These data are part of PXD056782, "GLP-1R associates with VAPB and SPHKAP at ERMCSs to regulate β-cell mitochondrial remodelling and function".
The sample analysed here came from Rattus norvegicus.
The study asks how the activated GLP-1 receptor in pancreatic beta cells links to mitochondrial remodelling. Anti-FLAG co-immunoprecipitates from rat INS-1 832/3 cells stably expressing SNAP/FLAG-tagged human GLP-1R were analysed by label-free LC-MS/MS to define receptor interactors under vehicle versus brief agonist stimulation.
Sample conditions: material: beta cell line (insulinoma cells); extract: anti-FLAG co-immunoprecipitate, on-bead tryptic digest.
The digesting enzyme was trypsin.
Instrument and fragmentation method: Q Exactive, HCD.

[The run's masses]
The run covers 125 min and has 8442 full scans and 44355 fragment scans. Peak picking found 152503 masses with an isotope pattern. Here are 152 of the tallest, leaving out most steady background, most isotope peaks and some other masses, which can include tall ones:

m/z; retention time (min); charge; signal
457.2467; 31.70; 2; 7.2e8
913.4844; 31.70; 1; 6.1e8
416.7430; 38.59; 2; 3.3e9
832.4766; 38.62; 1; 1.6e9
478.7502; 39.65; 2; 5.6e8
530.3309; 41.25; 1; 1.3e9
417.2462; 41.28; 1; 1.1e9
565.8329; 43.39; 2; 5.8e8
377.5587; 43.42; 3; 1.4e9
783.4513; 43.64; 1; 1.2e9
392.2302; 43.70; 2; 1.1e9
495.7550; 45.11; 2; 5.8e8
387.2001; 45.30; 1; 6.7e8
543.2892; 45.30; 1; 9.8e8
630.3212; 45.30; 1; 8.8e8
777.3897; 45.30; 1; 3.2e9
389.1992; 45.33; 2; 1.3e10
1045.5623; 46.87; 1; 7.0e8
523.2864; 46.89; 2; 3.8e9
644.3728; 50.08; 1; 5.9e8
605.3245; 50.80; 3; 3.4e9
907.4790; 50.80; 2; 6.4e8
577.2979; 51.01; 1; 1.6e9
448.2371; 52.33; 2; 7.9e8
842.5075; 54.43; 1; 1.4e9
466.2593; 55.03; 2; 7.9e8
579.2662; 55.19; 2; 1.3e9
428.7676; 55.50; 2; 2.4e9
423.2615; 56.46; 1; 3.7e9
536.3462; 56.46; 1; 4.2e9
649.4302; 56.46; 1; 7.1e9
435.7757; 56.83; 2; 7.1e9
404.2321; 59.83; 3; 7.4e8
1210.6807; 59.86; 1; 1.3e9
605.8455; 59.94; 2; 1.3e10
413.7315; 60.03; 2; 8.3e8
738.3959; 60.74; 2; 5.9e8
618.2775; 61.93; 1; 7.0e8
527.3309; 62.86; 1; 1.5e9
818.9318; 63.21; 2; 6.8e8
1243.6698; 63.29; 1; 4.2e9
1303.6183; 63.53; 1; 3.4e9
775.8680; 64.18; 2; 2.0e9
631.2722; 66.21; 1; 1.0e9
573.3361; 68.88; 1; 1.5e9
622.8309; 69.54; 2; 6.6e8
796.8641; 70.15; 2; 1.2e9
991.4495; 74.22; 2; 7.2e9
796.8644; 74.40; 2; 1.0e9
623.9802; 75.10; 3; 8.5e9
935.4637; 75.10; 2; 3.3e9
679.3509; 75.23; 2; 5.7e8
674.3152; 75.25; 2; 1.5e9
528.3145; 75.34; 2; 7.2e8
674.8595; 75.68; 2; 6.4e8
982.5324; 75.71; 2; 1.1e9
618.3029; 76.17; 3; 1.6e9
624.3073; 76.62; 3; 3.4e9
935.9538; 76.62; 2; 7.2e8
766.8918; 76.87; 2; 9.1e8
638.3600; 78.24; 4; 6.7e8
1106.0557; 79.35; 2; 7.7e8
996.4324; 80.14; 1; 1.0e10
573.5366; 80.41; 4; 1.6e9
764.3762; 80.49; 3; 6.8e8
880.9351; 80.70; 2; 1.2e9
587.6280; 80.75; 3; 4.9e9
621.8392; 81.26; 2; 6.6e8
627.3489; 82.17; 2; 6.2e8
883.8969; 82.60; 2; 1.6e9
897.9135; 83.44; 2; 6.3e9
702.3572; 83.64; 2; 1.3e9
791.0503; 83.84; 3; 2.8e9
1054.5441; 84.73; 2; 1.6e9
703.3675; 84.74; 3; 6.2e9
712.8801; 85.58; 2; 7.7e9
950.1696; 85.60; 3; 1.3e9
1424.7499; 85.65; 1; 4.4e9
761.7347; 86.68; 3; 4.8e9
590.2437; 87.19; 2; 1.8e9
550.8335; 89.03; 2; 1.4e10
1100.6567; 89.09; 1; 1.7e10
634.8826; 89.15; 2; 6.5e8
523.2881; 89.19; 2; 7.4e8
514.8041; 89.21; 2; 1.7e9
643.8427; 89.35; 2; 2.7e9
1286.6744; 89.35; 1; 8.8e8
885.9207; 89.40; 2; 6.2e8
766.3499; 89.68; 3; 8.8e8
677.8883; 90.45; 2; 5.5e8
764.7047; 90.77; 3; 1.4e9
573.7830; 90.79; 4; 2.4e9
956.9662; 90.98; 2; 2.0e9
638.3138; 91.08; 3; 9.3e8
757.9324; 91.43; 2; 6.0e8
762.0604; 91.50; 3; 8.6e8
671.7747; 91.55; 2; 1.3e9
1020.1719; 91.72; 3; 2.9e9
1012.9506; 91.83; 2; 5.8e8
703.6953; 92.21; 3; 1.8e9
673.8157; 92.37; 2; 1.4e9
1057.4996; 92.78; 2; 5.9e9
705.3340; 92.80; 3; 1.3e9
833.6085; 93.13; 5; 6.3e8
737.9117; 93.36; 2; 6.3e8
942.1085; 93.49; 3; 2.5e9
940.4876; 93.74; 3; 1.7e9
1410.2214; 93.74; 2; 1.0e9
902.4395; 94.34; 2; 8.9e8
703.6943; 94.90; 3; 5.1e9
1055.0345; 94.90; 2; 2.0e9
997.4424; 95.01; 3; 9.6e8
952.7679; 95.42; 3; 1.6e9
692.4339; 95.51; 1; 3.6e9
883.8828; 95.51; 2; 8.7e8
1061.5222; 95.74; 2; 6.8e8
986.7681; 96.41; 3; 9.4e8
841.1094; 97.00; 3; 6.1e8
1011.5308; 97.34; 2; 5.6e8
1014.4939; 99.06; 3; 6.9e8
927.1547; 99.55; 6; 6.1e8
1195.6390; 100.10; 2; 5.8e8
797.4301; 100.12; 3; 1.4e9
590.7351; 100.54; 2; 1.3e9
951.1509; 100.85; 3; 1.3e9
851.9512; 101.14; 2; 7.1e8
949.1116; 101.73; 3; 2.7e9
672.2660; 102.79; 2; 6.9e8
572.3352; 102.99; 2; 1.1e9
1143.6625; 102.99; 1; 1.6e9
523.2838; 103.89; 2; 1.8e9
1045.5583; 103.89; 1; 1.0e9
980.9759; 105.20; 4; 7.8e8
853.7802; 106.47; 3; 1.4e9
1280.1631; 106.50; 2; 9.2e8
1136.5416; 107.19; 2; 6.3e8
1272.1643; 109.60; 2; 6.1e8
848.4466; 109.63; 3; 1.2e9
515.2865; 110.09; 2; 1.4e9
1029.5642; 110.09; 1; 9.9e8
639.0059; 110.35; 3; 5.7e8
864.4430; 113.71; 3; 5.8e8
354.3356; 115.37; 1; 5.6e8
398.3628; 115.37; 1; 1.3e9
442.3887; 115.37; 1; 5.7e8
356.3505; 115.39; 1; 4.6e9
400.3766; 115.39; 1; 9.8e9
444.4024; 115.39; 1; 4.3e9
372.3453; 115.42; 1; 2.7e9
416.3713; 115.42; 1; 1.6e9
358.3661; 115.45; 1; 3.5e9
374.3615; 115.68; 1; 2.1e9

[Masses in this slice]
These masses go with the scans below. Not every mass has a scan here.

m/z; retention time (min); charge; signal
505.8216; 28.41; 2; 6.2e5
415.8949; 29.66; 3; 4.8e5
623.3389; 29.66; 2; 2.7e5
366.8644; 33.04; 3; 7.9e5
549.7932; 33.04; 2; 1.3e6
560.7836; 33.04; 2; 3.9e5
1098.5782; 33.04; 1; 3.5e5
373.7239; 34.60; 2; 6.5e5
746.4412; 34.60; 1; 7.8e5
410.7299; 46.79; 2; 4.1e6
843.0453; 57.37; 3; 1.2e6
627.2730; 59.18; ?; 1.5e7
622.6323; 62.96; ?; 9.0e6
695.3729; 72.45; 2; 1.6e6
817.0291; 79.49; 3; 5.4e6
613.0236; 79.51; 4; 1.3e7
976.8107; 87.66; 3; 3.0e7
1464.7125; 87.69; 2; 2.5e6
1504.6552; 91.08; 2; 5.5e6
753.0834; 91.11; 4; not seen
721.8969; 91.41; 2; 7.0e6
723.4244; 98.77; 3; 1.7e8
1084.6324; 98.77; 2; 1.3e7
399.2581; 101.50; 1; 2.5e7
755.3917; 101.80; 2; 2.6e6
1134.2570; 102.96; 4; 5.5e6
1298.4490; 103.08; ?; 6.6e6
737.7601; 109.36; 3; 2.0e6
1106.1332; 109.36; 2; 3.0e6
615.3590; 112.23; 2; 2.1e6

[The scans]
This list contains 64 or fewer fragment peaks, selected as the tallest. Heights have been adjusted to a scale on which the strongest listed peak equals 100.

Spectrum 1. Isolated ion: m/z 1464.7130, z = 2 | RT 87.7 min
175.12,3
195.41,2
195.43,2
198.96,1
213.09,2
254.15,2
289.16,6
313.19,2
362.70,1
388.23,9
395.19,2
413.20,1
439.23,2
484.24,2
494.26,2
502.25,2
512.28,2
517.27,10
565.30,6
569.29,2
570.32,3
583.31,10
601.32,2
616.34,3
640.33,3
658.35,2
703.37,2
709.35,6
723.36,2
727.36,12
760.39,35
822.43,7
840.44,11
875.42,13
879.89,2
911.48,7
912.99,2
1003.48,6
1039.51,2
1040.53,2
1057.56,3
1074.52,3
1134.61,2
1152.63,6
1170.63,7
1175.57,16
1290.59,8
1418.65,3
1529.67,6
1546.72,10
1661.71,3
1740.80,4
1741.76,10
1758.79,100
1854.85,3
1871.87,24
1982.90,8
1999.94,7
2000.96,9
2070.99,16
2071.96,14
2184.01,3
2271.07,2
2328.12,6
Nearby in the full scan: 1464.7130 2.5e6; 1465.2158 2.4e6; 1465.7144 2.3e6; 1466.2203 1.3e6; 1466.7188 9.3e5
Explained peaks: y1 (175.12) | y2 (289.16) | y3 (388.23) | y4 (517.27) | y5 (616.34) | y6 (703.37) | y7 (760.39) | y8 (875.42) | y9 (1003.48) | y10 (1074.52) | y11 (1175.57) | y12 (1290.59) | y13 (1418.65) | y14 (1546.72) | y15 (1661.71) | y16 (1758.79) | y16^2 (879.89) | y17 (1871.87) | y18 (1999.94) | y19 (2070.99) | y20 (2184.01) | y21 (2271.07) | y22 (2328.12) | b5 (502.25) | b6 (601.32) | b7 (658.35) | b11 (1057.56) | b12 (1170.63) | y14-NH3 (1529.67) | y16-H2O (1740.80) | y16-NH3 (1741.76) | y17-NH3 (1854.85) | y18-NH3 (1982.90) | b3-H2O (254.15) | b5-H2O (484.24) | b6-H2O (583.31) | b7-H2O (640.33) | b8-H2O (727.36) | b9-H2O (840.44) | b10-H2O (911.48) | b11-NH3 (1040.53) | b12-H2O (1152.63) | int(PD) (213.09) | int(LAQ) (313.19)
Likeliest peptide: ASLETVGSLAQLPDQQDTAQDGSVEVNR
ID confidence: 0.99
Next best: none

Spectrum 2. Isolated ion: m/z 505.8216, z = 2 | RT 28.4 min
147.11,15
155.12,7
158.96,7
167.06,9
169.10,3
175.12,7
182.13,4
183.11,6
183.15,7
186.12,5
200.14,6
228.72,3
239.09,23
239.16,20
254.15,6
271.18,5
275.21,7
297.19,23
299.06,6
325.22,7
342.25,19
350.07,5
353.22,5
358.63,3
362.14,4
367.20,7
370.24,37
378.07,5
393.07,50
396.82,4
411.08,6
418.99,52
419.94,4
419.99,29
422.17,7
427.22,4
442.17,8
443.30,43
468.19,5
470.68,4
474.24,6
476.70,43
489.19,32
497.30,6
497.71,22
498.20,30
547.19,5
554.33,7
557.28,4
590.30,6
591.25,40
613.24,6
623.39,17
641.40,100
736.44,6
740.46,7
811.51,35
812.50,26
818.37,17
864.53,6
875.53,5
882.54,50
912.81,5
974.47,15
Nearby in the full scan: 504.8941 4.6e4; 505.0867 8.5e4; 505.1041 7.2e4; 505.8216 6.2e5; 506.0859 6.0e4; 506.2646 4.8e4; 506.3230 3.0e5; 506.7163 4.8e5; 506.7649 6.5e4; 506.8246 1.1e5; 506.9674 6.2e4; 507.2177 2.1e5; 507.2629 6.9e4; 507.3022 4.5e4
Explained peaks: y1 (147.11) | y2 (275.21) | y4 (443.30) | y6 (641.40) | y7 (740.46) | y8 (811.51) | y9 (882.54) | b2 (200.14) | b3 (271.18) | b4 (370.24) | b8 (736.44) | b9 (864.53) | y6-H2O (623.39) | b2-H2O (182.13) | b2-NH3 (183.11) | b3-NH3 (254.15) | b4-NH3 (353.22) | a4 (342.25) | precursor-NH3^2 (497.30) | int(PAK) (297.19) | int(PTPA) (367.20)
Likeliest peptide: KAAVPTPAKK
ID confidence: 0.99
Next best: none

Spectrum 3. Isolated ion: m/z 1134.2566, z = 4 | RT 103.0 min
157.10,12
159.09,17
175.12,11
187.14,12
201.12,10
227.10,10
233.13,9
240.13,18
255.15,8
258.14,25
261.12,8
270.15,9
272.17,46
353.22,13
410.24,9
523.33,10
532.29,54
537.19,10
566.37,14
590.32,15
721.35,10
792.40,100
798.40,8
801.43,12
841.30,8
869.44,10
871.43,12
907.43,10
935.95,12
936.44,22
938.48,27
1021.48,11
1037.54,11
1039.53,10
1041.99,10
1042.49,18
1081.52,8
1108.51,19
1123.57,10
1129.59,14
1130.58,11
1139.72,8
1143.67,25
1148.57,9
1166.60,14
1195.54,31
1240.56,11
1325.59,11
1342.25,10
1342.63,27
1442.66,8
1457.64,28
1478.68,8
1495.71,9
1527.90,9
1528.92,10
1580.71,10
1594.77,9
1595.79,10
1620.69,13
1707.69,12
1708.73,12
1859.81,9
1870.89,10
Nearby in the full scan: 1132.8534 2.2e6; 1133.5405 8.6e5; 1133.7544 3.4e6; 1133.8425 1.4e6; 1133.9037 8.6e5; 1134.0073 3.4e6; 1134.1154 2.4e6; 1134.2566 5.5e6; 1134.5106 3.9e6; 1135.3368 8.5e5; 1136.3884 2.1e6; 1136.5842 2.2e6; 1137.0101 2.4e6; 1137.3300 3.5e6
Explained peaks: y1 (175.12) | y2 (272.17) | y4 (532.29) | y6 (792.40) | y7 (907.43) | y8 (1021.48) | y9 (1108.51) | y10 (1195.54) | y11 (1342.63) | y12 (1457.64) | y13 (1620.69) | b2 (157.10) | b3 (258.14) | y2-NH3 (255.15) | y11-NH3 (1325.59) | b3-H2O (240.13) | b4-H2O (353.22) | b5-H2O (410.24) | b6-H2O (523.33) | int(VT) (201.12) | int(PY-CO) (233.13) | int(PY) (261.12)
Likeliest peptide: GVTIGIMDDGIDYLHPDLAYNYNSDASYDFSSNDPYPYPR via the M+3 peak
ID confidence: 0.75
Next best: GVTIGIMDDGIDYLHPDLAYN(+0.98)YNSDASYDFSSNDPYPYPR via the M+2 peak (confidence 0.05); GVTIGIMDDGIDYLHPDLAYNYN(+0.98)SDASYDFSSNDPYPYPR via the M+2 peak (confidence 0.05)

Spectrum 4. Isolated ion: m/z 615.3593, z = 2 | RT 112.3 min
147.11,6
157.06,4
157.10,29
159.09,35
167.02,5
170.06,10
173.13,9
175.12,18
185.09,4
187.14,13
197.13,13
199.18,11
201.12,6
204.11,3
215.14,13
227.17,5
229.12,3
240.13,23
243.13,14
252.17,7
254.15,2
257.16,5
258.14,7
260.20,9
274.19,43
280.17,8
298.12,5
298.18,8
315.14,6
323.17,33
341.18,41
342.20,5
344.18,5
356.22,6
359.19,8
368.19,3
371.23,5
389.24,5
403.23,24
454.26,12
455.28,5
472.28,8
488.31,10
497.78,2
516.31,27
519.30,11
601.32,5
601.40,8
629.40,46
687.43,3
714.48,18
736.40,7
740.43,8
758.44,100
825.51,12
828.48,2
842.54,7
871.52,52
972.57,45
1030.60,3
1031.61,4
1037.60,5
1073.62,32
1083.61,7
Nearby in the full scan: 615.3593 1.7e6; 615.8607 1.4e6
Explained peaks: y1 (175.12) | y2 (274.19) | y3 (403.23) | y4 (516.31) | y5 (629.40) | y6 (758.44) | y7 (871.52) | y8 (972.57) | y9 (1073.62) | b1 (157.10) | b2 (258.14) | b3 (359.19) | b4 (472.28) | b5 (601.32) | y2-NH3 (257.16) | y6-H2O (740.43) | b2-H2O (240.13) | b3-H2O (341.18) | b4-H2O (454.26) | int(TL-CO) (187.14) | int(TL-H2O) (197.13) | int(LL-CO) (199.18) | int(EV-CO) (201.12) | int(TL) (215.14) | int(LL) (227.17) | int(EV) (229.12) | int(LE) (243.13) | int(LEV) (342.20) | int(TLE) (344.18) | int(LEL) (356.22)
Likeliest peptide: (+43.01)-LTTLELLEVR
ID confidence: 0.90
Next best: none

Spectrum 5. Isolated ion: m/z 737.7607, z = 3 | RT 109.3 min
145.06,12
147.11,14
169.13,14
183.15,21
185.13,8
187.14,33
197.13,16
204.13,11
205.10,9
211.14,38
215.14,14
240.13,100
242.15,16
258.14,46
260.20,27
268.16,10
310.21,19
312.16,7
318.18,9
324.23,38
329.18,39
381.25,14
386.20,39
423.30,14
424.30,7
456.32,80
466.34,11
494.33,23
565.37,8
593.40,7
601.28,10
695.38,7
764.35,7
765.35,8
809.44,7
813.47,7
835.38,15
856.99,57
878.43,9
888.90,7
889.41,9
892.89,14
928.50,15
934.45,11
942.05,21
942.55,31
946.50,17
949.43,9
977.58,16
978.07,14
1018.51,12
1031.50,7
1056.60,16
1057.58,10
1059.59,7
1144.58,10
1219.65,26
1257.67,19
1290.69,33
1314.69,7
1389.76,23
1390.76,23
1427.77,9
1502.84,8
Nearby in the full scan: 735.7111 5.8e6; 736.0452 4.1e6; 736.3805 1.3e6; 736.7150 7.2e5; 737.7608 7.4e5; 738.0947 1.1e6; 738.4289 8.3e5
Explained peaks: y1 (147.11) | y2 (260.20) | y4 (456.32) | y7 (813.47) | y8 (928.50) | y9 (1056.60) | y10 (1219.65) | y11 (1290.69) | y12 (1389.76) | y12^2 (695.38) | y13 (1502.84) | y15^2 (856.99) | y17^2 (942.05) | b1 (145.06) | b2 (258.14) | b3 (329.18) | b4 (386.20) | b2-H2O (240.13) | int(PV-CO) (169.13) | int(LP-CO) (183.15) | int(LA) (185.13) | int(PV) (197.13) | int(LP) (211.14) | int(LAG) (242.15) | int(GLP) (268.16) | int(IPV) (310.21) | int(LPL) (324.23) | int(GLPL) (381.25) | int(PLLV) (423.30) | int(PLLVA) (494.33) | y17^2+i (942.55) | y12+i (1390.76)
Likeliest peptide: (+43.01)-TLAGLPLLVAYKDDEIPVLK
ID confidence: 0.90
Next best: none

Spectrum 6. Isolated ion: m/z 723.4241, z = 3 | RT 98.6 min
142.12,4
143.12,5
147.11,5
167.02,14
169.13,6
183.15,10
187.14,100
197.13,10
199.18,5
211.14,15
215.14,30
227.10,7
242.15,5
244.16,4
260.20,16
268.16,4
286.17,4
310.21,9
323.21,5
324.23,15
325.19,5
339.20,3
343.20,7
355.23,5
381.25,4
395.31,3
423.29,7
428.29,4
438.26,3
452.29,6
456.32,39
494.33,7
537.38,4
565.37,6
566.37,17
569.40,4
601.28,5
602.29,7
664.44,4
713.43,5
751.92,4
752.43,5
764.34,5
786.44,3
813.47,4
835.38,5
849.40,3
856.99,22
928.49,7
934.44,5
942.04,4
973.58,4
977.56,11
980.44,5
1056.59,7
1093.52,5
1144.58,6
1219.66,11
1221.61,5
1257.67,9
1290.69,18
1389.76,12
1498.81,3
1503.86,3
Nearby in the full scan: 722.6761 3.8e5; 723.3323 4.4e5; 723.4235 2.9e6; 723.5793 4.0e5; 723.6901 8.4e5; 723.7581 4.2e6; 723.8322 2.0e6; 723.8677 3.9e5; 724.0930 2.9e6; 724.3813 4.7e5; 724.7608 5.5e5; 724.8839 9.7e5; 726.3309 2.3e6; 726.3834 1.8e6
Relative to scan 5, the neutral mass is about 43.01 Da lighter. Recurring here: that scan's y4, y7, y8, y9, y10, y11, y12 and y17^2. Moved by the same mass: that scan's b2 to 215.14, b3 to 286.17, b4 to 343.20.
Explained peaks: y1 (147.11) | y2 (260.20) | y4 (456.32) | y5 (569.40) | y7 (813.47) | y8 (928.49) | y9 (1056.59) | y10 (1219.66) | y11 (1290.69) | y12 (1389.76) | y13^2 (751.92) | y17^2 (942.04) | y18^2 (977.56) | b2 (215.14) | b3 (286.17) | b4 (343.20) | b2-H2O (197.13) | b3-H2O (268.16) | b4-H2O (325.19) | a2 (187.14) | int(LP-CO) (183.15) | int(LP) (211.14) | int(LAG) (242.15) | int(IPV) (310.21) | int(LPL) (324.23) | int(AGLP) (339.20) | int(GLPL) (381.25) | int(PLLV) (423.29) | int(PLLVA) (494.33) | y13^2+i (752.43)
Likeliest peptide: TLAGLPLLVAYKDDEIPVLK
ID confidence: 0.99
Next best: none
Likely interfering peptide: LIQLMEEIMAEK, 2+, precursor 724.38. Ions: b3 (355.23) | y7 (849.40) | y8 (980.44) | y9 (1093.52)

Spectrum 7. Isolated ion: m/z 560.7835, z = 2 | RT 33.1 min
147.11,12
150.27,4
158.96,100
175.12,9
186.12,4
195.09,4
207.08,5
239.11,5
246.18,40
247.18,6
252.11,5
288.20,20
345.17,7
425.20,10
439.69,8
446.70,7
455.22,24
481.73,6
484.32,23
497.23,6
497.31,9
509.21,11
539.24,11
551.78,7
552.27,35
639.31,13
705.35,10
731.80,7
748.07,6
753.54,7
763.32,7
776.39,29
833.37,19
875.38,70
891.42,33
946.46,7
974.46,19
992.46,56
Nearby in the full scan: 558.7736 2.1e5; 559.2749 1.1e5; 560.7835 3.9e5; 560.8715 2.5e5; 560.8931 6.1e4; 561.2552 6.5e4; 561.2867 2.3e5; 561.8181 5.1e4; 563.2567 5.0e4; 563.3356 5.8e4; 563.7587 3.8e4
Explained peaks: y1 (147.11) | y2 (246.18) | y6 (705.35) | y7 (776.39) | y8 (891.42) | y9 (992.46) | b3 (345.17) | b8 (875.38) | b9 (974.46) | a9 (946.46) | precursor-H2O^2 (551.78) | precursor-NH3^2 (552.27)
Likeliest peptide: KTDAPQPDVK with a sodium ion in place of a proton (+21.982 Da); the site is not settled
ID confidence: 0.90
Next best: none

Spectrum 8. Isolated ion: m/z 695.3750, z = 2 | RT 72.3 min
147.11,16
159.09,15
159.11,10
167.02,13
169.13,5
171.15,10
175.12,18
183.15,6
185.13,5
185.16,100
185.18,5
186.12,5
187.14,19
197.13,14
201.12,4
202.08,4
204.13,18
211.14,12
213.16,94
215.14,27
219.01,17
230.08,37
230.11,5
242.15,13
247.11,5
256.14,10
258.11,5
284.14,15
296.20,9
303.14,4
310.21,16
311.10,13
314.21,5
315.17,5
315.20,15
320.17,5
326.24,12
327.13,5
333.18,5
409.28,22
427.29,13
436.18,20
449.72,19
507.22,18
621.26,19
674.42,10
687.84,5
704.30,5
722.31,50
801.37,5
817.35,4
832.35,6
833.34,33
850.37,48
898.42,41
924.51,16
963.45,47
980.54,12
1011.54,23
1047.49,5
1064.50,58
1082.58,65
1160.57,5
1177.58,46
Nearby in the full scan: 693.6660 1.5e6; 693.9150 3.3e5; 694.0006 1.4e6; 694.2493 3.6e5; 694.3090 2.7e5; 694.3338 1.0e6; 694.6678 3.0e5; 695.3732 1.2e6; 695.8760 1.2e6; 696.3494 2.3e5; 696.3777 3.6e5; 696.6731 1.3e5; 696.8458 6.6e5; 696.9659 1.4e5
Explained peaks: y1 (147.11) | y2 (204.13) | y3 (333.18) | y4 (436.18) | y5 (507.22) | y6 (621.26) | y7 (722.31) | y8 (850.37) | y9 (963.45) | y10 (1064.50) | y11 (1177.58) | b2 (213.16) | b3 (326.24) | b4 (427.29) | y2-H2O (186.12) | y3-H2O (315.17) | y7-H2O (704.30) | y8-NH3 (833.34) | y10-NH3 (1047.49) | b4-H2O (409.28) | a2 (185.16) | int(LT-CO) (187.14) | int(LT-H2O) (197.13) | int(LT) (215.14) | int(QT) (230.11) | int(LQ) (242.15) | int(VLT-H2O) (296.20) | int(VLT) (314.21)
Likeliest peptide: LVLTLQTNACEGK
ID confidence: 0.99
Next best: none

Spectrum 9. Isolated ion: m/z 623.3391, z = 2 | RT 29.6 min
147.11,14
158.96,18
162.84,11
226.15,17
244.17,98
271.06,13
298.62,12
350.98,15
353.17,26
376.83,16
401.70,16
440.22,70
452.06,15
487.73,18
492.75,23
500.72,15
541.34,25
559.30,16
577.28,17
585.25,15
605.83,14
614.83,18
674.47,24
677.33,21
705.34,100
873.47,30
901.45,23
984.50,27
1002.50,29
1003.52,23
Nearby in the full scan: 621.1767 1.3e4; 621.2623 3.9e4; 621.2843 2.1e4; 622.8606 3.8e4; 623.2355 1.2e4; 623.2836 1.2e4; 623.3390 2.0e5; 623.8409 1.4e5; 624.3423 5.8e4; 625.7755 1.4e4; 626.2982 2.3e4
Explained peaks: y1 (147.11) | y2 (244.17) | y5 (541.34) | b4 (440.22) | b5 (577.28) | b6 (705.34) | b6^2 (353.17) | b7^2 (401.70) | b8 (901.45) | b9 (1002.50) | y2-H2O (226.15) | b9-H2O (984.50) | b9-H2O^2 (492.75) | a8 (873.47)
Likeliest peptide: RAPDHQPVTPK
ID confidence: 0.99
Next best: none

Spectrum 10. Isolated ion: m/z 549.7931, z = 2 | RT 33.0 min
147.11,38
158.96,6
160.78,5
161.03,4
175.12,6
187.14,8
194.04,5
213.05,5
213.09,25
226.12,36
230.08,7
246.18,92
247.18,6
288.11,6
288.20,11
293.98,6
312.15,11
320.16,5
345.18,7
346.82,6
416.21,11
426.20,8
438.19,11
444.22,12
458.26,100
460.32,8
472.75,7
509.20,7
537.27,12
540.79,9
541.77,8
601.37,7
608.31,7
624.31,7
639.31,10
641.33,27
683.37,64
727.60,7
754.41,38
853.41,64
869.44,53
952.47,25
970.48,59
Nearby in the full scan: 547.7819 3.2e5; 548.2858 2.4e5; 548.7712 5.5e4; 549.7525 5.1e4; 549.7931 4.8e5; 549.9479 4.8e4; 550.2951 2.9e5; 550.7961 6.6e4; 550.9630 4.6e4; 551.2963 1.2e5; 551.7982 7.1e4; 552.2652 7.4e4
Against scan 7, this peptide measures about 21.98 Da lighter. The peaks in common include scan 7's b3, y1 and y2. Shifted by that mass: scan 7's b8 to 853.41, b9 to 952.47, y6 to 683.37, y7 to 754.41, y8 to 869.44.
Explained peaks: y1 (147.11) | y2 (246.18) | y4 (458.26) | y6 (683.37) | y7 (754.41) | y8 (869.44) | y9 (970.48) | b3 (345.18) | b4 (416.21) | b6 (641.33) | b8 (853.41) | b9 (952.47) | b6-NH3 (624.31) | precursor-H2O^2 (540.79) | int(PD) (213.09) | int(PQ) (226.12) | int(PDV) (312.15) | int(PQPD) (438.19) | int(PQPDV) (537.27)
Likeliest peptide: KTDAPQPDVK
ID confidence: 0.99
Next best: none

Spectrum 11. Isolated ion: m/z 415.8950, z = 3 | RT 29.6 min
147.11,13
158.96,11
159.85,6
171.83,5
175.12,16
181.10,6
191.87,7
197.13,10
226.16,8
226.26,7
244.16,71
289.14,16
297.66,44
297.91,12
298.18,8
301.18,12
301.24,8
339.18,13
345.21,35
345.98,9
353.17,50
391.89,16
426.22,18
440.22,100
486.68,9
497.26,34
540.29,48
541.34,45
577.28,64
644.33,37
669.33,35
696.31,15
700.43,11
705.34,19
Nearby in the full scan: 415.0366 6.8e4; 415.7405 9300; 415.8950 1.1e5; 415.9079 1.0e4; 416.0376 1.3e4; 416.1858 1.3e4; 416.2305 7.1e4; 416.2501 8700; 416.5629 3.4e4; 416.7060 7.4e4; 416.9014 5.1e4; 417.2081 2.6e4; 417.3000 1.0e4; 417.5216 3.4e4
The same neutral mass as scan 9, at another charge and at about the same time. Recurring here: scan 9's b4, b5, b6, b6^2, y1, y2 and y5.
Explained peaks: y1 (147.11) | y2 (244.16) | y3 (345.21) | y5 (541.34) | b4 (440.22) | b5 (577.28) | b5^2 (289.14) | b6 (705.34) | b6^2 (353.17) | y2-H2O (226.16) | int(PV) (197.13) | int(PVT) (298.18)
Likeliest peptide: RAPDHQPVTPK
ID confidence: 0.99
Next best: none

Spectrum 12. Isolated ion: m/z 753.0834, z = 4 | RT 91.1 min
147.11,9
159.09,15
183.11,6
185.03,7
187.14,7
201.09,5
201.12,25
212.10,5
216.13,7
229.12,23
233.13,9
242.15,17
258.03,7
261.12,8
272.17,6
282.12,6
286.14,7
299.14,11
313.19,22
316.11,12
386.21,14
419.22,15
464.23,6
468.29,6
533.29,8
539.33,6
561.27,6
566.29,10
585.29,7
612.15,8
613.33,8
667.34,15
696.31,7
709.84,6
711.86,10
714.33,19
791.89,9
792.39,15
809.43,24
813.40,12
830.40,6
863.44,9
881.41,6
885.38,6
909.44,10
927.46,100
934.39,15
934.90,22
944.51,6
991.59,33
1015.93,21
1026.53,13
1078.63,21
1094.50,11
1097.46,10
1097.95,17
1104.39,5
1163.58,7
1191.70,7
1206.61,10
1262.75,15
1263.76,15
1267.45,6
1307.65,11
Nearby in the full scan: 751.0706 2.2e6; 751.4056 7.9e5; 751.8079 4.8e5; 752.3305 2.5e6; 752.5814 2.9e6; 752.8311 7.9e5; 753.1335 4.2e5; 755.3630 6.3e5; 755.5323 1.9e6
Explained peaks: y1 (147.11) | y5 (419.22) | y6 (566.29) | y7 (667.34) | y8 (830.40) | y9 (927.46) | y9^2 (464.23) | b2 (229.12) | y9-H2O (909.44) | a2 (201.12) | int(AED) (316.11)
Likeliest peptide: VEAEDVGVYYCM(+15.99)QQ(+0.98)REYPYTFGGGTK via the M+2 peak
ID confidence: 0.40
Next best: VEAEDVGVYYCM(+15.99)Q(+0.98)QREYPYTFGGGTK via the M+2 peak (confidence 0.40); VEAEDVGVYYCM(+15.99)QQREYPYTFGGGTK via the M+3 peak (confidence 0.10)

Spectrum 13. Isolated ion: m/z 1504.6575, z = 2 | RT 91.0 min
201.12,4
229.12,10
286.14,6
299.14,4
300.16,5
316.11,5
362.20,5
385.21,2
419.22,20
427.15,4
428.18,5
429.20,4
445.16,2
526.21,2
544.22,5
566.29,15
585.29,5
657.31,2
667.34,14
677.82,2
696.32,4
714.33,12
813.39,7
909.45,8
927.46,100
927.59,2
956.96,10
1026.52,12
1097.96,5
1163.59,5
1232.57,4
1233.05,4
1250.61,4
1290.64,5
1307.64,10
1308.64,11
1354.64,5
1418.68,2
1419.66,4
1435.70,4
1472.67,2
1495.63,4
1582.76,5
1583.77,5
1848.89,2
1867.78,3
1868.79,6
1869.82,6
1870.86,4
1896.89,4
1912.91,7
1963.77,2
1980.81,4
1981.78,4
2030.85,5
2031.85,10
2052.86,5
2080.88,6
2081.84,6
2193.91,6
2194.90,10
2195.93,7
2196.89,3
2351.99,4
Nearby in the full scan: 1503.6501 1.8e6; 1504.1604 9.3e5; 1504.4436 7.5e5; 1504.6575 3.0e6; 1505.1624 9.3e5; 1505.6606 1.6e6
Explained peaks: y4 (362.20) | y5 (419.22) | y6 (566.29) | y7 (667.34) | y9 (927.46) | b2 (229.12) | b3 (300.16) | b4 (429.20) | b5 (544.22) | b17 (2080.88) | y9-H2O (909.45) | b5-H2O (526.21) | a2 (201.12) | a17 (2052.86) | precursor-NH3^2 (1495.63) | int(AED) (316.11) | int(EAED) (445.16)
Likeliest peptide: VEAEDVGVYYCM(+15.99)QQ(+0.98)REYPYTFGGGTK via the M+1 peak
ID confidence: 0.45
Next best: VEAEDVGVYYCM(+15.99)Q(+0.98)QREYPYTFGGGTK via the M+1 peak (confidence 0.45)

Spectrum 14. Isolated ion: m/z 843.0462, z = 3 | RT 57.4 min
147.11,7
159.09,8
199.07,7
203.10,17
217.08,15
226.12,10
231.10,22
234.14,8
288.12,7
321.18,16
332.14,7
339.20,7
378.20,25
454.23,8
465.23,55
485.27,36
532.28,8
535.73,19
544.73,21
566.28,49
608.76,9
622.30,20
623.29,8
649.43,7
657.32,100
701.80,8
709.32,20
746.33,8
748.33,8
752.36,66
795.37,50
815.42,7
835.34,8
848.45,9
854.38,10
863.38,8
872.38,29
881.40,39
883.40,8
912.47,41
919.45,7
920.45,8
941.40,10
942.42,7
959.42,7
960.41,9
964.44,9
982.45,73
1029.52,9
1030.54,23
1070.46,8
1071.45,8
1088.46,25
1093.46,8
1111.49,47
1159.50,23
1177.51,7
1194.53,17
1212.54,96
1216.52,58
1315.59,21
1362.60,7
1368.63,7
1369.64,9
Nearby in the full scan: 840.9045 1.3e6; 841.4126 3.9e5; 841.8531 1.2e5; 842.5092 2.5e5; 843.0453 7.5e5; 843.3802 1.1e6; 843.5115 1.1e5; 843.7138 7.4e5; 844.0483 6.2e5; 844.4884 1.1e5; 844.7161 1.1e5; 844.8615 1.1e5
Explained peaks: y1 (147.11) | y2 (234.14) | y3 (321.18) | y4 (378.20) | y5 (465.23) | y6 (566.28) | y7 (752.36) | y8 (881.40) | y9 (982.45) | y10 (1111.49) | y11 (1212.54) | y13 (1368.63) | b5 (622.30) | b6 (709.32) | b7 (872.38) | b8 (959.42) | b9 (1088.46) | b9^2 (544.73) | b10 (1159.50) | b11 (1216.52) | b11^2 (608.76) | b12 (1315.59) | y8-H2O (863.38) | y9-H2O (964.44) | y10-H2O (1093.46) | y11-H2O (1194.53) | b7-H2O (854.38) | b8-H2O (941.40) | b9-H2O (1070.46) | b9-H2O^2 (535.73) | int(SE-H2O) (199.07) | int(TE-CO) (203.10) | int(SE) (217.08) | int(TE) (231.10) | int(SEA) (288.12) | int(TET) (332.14) | imm(W) (159.09) | b9-H2O+i (1071.45) | y13+i (1369.64)
Likeliest peptide: IEHNQSYSEAGVTETEWTSGSSK
ID confidence: 0.99
Next best: none

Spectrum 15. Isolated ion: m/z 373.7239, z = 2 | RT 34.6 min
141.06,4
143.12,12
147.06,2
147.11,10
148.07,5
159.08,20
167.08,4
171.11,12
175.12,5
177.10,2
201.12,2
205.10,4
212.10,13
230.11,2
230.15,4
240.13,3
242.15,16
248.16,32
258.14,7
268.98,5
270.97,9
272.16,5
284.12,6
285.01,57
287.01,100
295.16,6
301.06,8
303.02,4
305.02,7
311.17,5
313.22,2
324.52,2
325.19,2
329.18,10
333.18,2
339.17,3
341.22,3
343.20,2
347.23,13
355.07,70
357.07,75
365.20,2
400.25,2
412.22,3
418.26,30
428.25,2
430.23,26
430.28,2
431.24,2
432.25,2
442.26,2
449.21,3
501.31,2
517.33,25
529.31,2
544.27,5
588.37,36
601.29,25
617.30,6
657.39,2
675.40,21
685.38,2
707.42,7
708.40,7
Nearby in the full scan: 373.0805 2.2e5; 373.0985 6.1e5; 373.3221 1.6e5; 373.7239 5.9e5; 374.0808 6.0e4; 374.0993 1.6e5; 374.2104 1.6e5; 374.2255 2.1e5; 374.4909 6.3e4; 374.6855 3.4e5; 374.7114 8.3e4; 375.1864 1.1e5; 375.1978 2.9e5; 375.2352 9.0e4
Explained peaks: y1 (147.11) | y2 (248.16) | y3 (347.23) | y4 (418.26) | y5 (517.33) | y6 (588.37) | y7 (675.40) | b2 (159.08) | b3 (230.11) | b4 (329.18) | y2-H2O (230.15) | y4-H2O (400.25) | y4-NH3^2 (201.12) | y7-H2O (657.39) | b2-H2O (141.06) | b3-H2O (212.10) | b4-H2O (311.17) | int(SAV-H2O) (240.13) | int(AVA) (242.15) | int(SAV) (258.14) | int(AVT) (272.16) | int(AVAV) (341.22)
Likeliest peptide: ASAVAVTK
ID confidence: 0.99
Next best: none

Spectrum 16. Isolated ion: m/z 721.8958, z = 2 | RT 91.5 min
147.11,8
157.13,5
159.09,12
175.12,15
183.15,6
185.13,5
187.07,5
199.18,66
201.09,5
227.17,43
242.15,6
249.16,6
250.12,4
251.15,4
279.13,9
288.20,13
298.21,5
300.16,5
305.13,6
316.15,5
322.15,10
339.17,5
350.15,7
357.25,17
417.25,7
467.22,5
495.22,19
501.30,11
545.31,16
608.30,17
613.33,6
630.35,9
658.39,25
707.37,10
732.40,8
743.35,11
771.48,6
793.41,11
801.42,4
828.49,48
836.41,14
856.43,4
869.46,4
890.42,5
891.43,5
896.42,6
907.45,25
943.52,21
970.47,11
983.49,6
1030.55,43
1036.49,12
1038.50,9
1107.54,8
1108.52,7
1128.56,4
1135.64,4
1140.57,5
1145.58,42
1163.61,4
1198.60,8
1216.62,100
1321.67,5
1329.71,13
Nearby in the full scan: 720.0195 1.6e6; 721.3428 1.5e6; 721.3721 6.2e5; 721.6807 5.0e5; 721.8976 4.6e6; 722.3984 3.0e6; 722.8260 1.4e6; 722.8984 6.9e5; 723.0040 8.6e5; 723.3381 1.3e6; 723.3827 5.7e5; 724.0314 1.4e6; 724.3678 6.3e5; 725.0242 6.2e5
Explained peaks: y1 (175.12) | y2 (288.20) | y3 (417.25) | y4 (545.31) | y5 (658.39) | y6 (771.48) | y7 (828.49) | y8 (943.52) | y9 (1030.55) | y10 (1145.58) | y11 (1216.62) | y12 (1329.71) | b2 (227.17) | b3 (298.21) | y10-NH3 (1128.56) | y11-H2O (1198.60) | a2 (199.18) | int(LA-CO) (157.13) | int(LA) (185.13) | int(AD) (187.07) | int(LQ) (242.15) | int(LAD) (300.16)
Likeliest peptide: ILADSDGLLQELR
ID confidence: 0.99
Next best: none

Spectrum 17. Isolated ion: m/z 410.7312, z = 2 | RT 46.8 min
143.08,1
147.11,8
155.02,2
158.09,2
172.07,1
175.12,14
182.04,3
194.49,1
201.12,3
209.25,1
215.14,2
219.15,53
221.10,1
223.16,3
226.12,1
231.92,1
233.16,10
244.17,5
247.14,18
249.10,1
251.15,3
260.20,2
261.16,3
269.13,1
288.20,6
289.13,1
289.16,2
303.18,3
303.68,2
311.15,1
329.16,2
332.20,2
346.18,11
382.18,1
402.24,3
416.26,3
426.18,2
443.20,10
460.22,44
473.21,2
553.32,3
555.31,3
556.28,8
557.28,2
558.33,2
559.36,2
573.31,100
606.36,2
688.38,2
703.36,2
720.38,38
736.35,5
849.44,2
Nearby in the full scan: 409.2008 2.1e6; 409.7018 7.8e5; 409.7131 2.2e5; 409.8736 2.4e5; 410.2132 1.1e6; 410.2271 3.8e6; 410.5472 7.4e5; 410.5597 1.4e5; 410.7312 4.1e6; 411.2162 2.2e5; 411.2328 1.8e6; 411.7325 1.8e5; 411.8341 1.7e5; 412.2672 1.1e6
Explained peaks: y1 (175.12) | y2 (289.16) | y3 (346.18) | y4 (460.22) | y5 (573.31) | y6 (720.38) | b2 (247.14) | y1-NH3 (158.09) | y3-NH3 (329.16) | y4-NH3 (443.20) | y5-NH3 (556.28) | y6-NH3 (703.36) | a2 (219.15) | int(NG) (172.07) | int(FL-CO) (233.16) | int(FL) (261.16)
Likeliest peptide: VFLNGNR via the M+1 peak
ID confidence: 0.90
Next best: none

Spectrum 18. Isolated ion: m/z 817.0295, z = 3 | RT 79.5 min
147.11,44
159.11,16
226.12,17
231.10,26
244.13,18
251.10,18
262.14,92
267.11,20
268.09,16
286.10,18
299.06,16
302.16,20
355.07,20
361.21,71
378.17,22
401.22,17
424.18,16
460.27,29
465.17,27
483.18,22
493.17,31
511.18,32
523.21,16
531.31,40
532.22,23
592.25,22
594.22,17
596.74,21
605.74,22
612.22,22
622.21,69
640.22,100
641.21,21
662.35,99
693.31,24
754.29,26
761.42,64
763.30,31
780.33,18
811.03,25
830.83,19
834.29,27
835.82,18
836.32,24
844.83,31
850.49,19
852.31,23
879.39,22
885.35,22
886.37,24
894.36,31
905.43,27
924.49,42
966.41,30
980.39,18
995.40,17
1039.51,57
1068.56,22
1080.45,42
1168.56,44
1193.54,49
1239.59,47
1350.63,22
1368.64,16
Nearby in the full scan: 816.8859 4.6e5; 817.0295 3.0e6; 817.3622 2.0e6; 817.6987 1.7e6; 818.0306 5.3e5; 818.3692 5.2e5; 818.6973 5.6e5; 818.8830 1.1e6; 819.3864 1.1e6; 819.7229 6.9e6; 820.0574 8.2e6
Explained peaks: y1 (147.11) | y2 (262.14) | y3 (361.21) | y4 (460.27) | y5 (531.31) | y6 (662.35) | y7 (761.42) | y8 (924.49) | y9 (1039.51) | y10 (1168.56) | y11 (1239.59) | y12 (1368.64) | y16^2 (905.43) | b4 (511.18) | b5 (640.22) | b7 (852.31) | b8 (980.39) | b10^2 (605.74) | b13^2 (763.30) | b14^2 (844.83) | b15^2 (894.36) | b17^2 (995.40) | y2-H2O (244.13) | y12-H2O (1350.63) | b4-H2O (493.17) | b5-H2O (622.21) | b7-H2O (834.29) | b9-H2O^2 (532.22) | b10-H2O^2 (596.74) | b13-H2O^2 (754.29) | b14-H2O^2 (835.82) | b14-NH3^2 (836.32) | b15-H2O^2 (885.35) | a2 (231.10) | a4 (483.18) | a5 (612.22) | precursor-H2O^3 (811.03) | int(HE) (267.11)
Likeliest peptide: EEDHEPDKTEAEDYVMAVVDK
ID confidence: 0.99
Next best: none

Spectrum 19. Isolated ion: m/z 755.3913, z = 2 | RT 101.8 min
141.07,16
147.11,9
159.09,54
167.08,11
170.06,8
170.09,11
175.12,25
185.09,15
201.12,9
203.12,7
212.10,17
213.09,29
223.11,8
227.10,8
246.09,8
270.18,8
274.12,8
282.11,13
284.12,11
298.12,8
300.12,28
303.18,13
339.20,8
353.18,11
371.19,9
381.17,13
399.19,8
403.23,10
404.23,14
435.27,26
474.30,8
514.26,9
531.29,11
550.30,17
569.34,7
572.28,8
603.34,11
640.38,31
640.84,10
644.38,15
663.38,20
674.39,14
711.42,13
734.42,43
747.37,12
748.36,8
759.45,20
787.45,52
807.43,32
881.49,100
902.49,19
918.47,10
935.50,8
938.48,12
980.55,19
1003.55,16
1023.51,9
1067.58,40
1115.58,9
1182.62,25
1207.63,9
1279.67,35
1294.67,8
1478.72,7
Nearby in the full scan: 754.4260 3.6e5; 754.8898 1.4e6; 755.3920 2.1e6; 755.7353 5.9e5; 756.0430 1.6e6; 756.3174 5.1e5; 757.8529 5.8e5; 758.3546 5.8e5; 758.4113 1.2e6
Explained peaks: y1 (175.12) | y3 (435.27) | y4 (550.30) | y5 (663.38) | y6 (734.42) | y7 (881.49) | y8 (980.55) | y9 (1067.58) | y10 (1182.62) | y11 (1279.67) | b2-H2O (141.07) | b3-H2O (212.10) | int(PDS-H2O) (282.11) | int(APD) (284.12) | int(PDS) (300.12) | int(PDSV) (399.19)
Likeliest peptide: GTAPDSVFALDFLR via the M+1 peak
ID confidence: 0.99
Next best: none

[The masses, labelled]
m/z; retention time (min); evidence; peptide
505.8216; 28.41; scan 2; KAAVPTPAKK
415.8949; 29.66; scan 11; RAPDHQPVTPK
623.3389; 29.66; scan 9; RAPDHQPVTPK
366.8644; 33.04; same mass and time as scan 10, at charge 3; KTDAPQPDVK
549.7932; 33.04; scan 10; KTDAPQPDVK
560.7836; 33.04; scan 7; KTDAPQPDVK, carrying a sodium ion in place of a proton (+21.982 Da) at an undetermined site
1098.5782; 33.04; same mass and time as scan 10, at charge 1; KTDAPQPDVK
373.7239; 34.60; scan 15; ASAVAVTK
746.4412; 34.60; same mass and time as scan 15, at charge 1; ASAVAVTK
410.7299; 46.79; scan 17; VFLNGNR via the M+1 peak
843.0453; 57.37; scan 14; IEHNQSYSEAGVTETEWTSGSSK
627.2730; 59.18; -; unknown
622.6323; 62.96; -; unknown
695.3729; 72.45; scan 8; LVLTLQTNACEGK
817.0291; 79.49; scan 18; EEDHEPDKTEAEDYVMAVVDK
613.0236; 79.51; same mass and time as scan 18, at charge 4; EEDHEPDKTEAEDYVMAVVDK
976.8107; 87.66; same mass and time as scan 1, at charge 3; ASLETVGSLAQLPDQQDTAQDGSVEVNR
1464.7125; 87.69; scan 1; ASLETVGSLAQLPDQQDTAQDGSVEVNR
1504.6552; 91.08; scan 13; VEAEDVGVYYCM(+15.99)QQ(+0.98)REYPYTFGGGTK via the M+1 peak (uncertain)
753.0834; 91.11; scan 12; VEAEDVGVYYCM(+15.99)QQ(+0.98)REYPYTFGGGTK via the M+2 peak (uncertain)
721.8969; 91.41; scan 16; ILADSDGLLQELR
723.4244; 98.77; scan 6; TLAGLPLLVAYKDDEIPVLK
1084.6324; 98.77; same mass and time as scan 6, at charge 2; TLAGLPLLVAYKDDEIPVLK
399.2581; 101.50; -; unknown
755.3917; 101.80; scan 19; GTAPDSVFALDFLR via the M+1 peak
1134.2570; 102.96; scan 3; GVTIGIMDDGIDYLHPDLAYNYNSDASYDFSSNDPYPYPR via the M+3 peak (uncertain)
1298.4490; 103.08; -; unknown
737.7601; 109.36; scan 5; (+43.01)-TLAGLPLLVAYKDDEIPVLK
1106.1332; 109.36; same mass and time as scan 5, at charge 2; (+43.01)-TLAGLPLLVAYKDDEIPVLK
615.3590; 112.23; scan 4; (+43.01)-LTTLELLEVR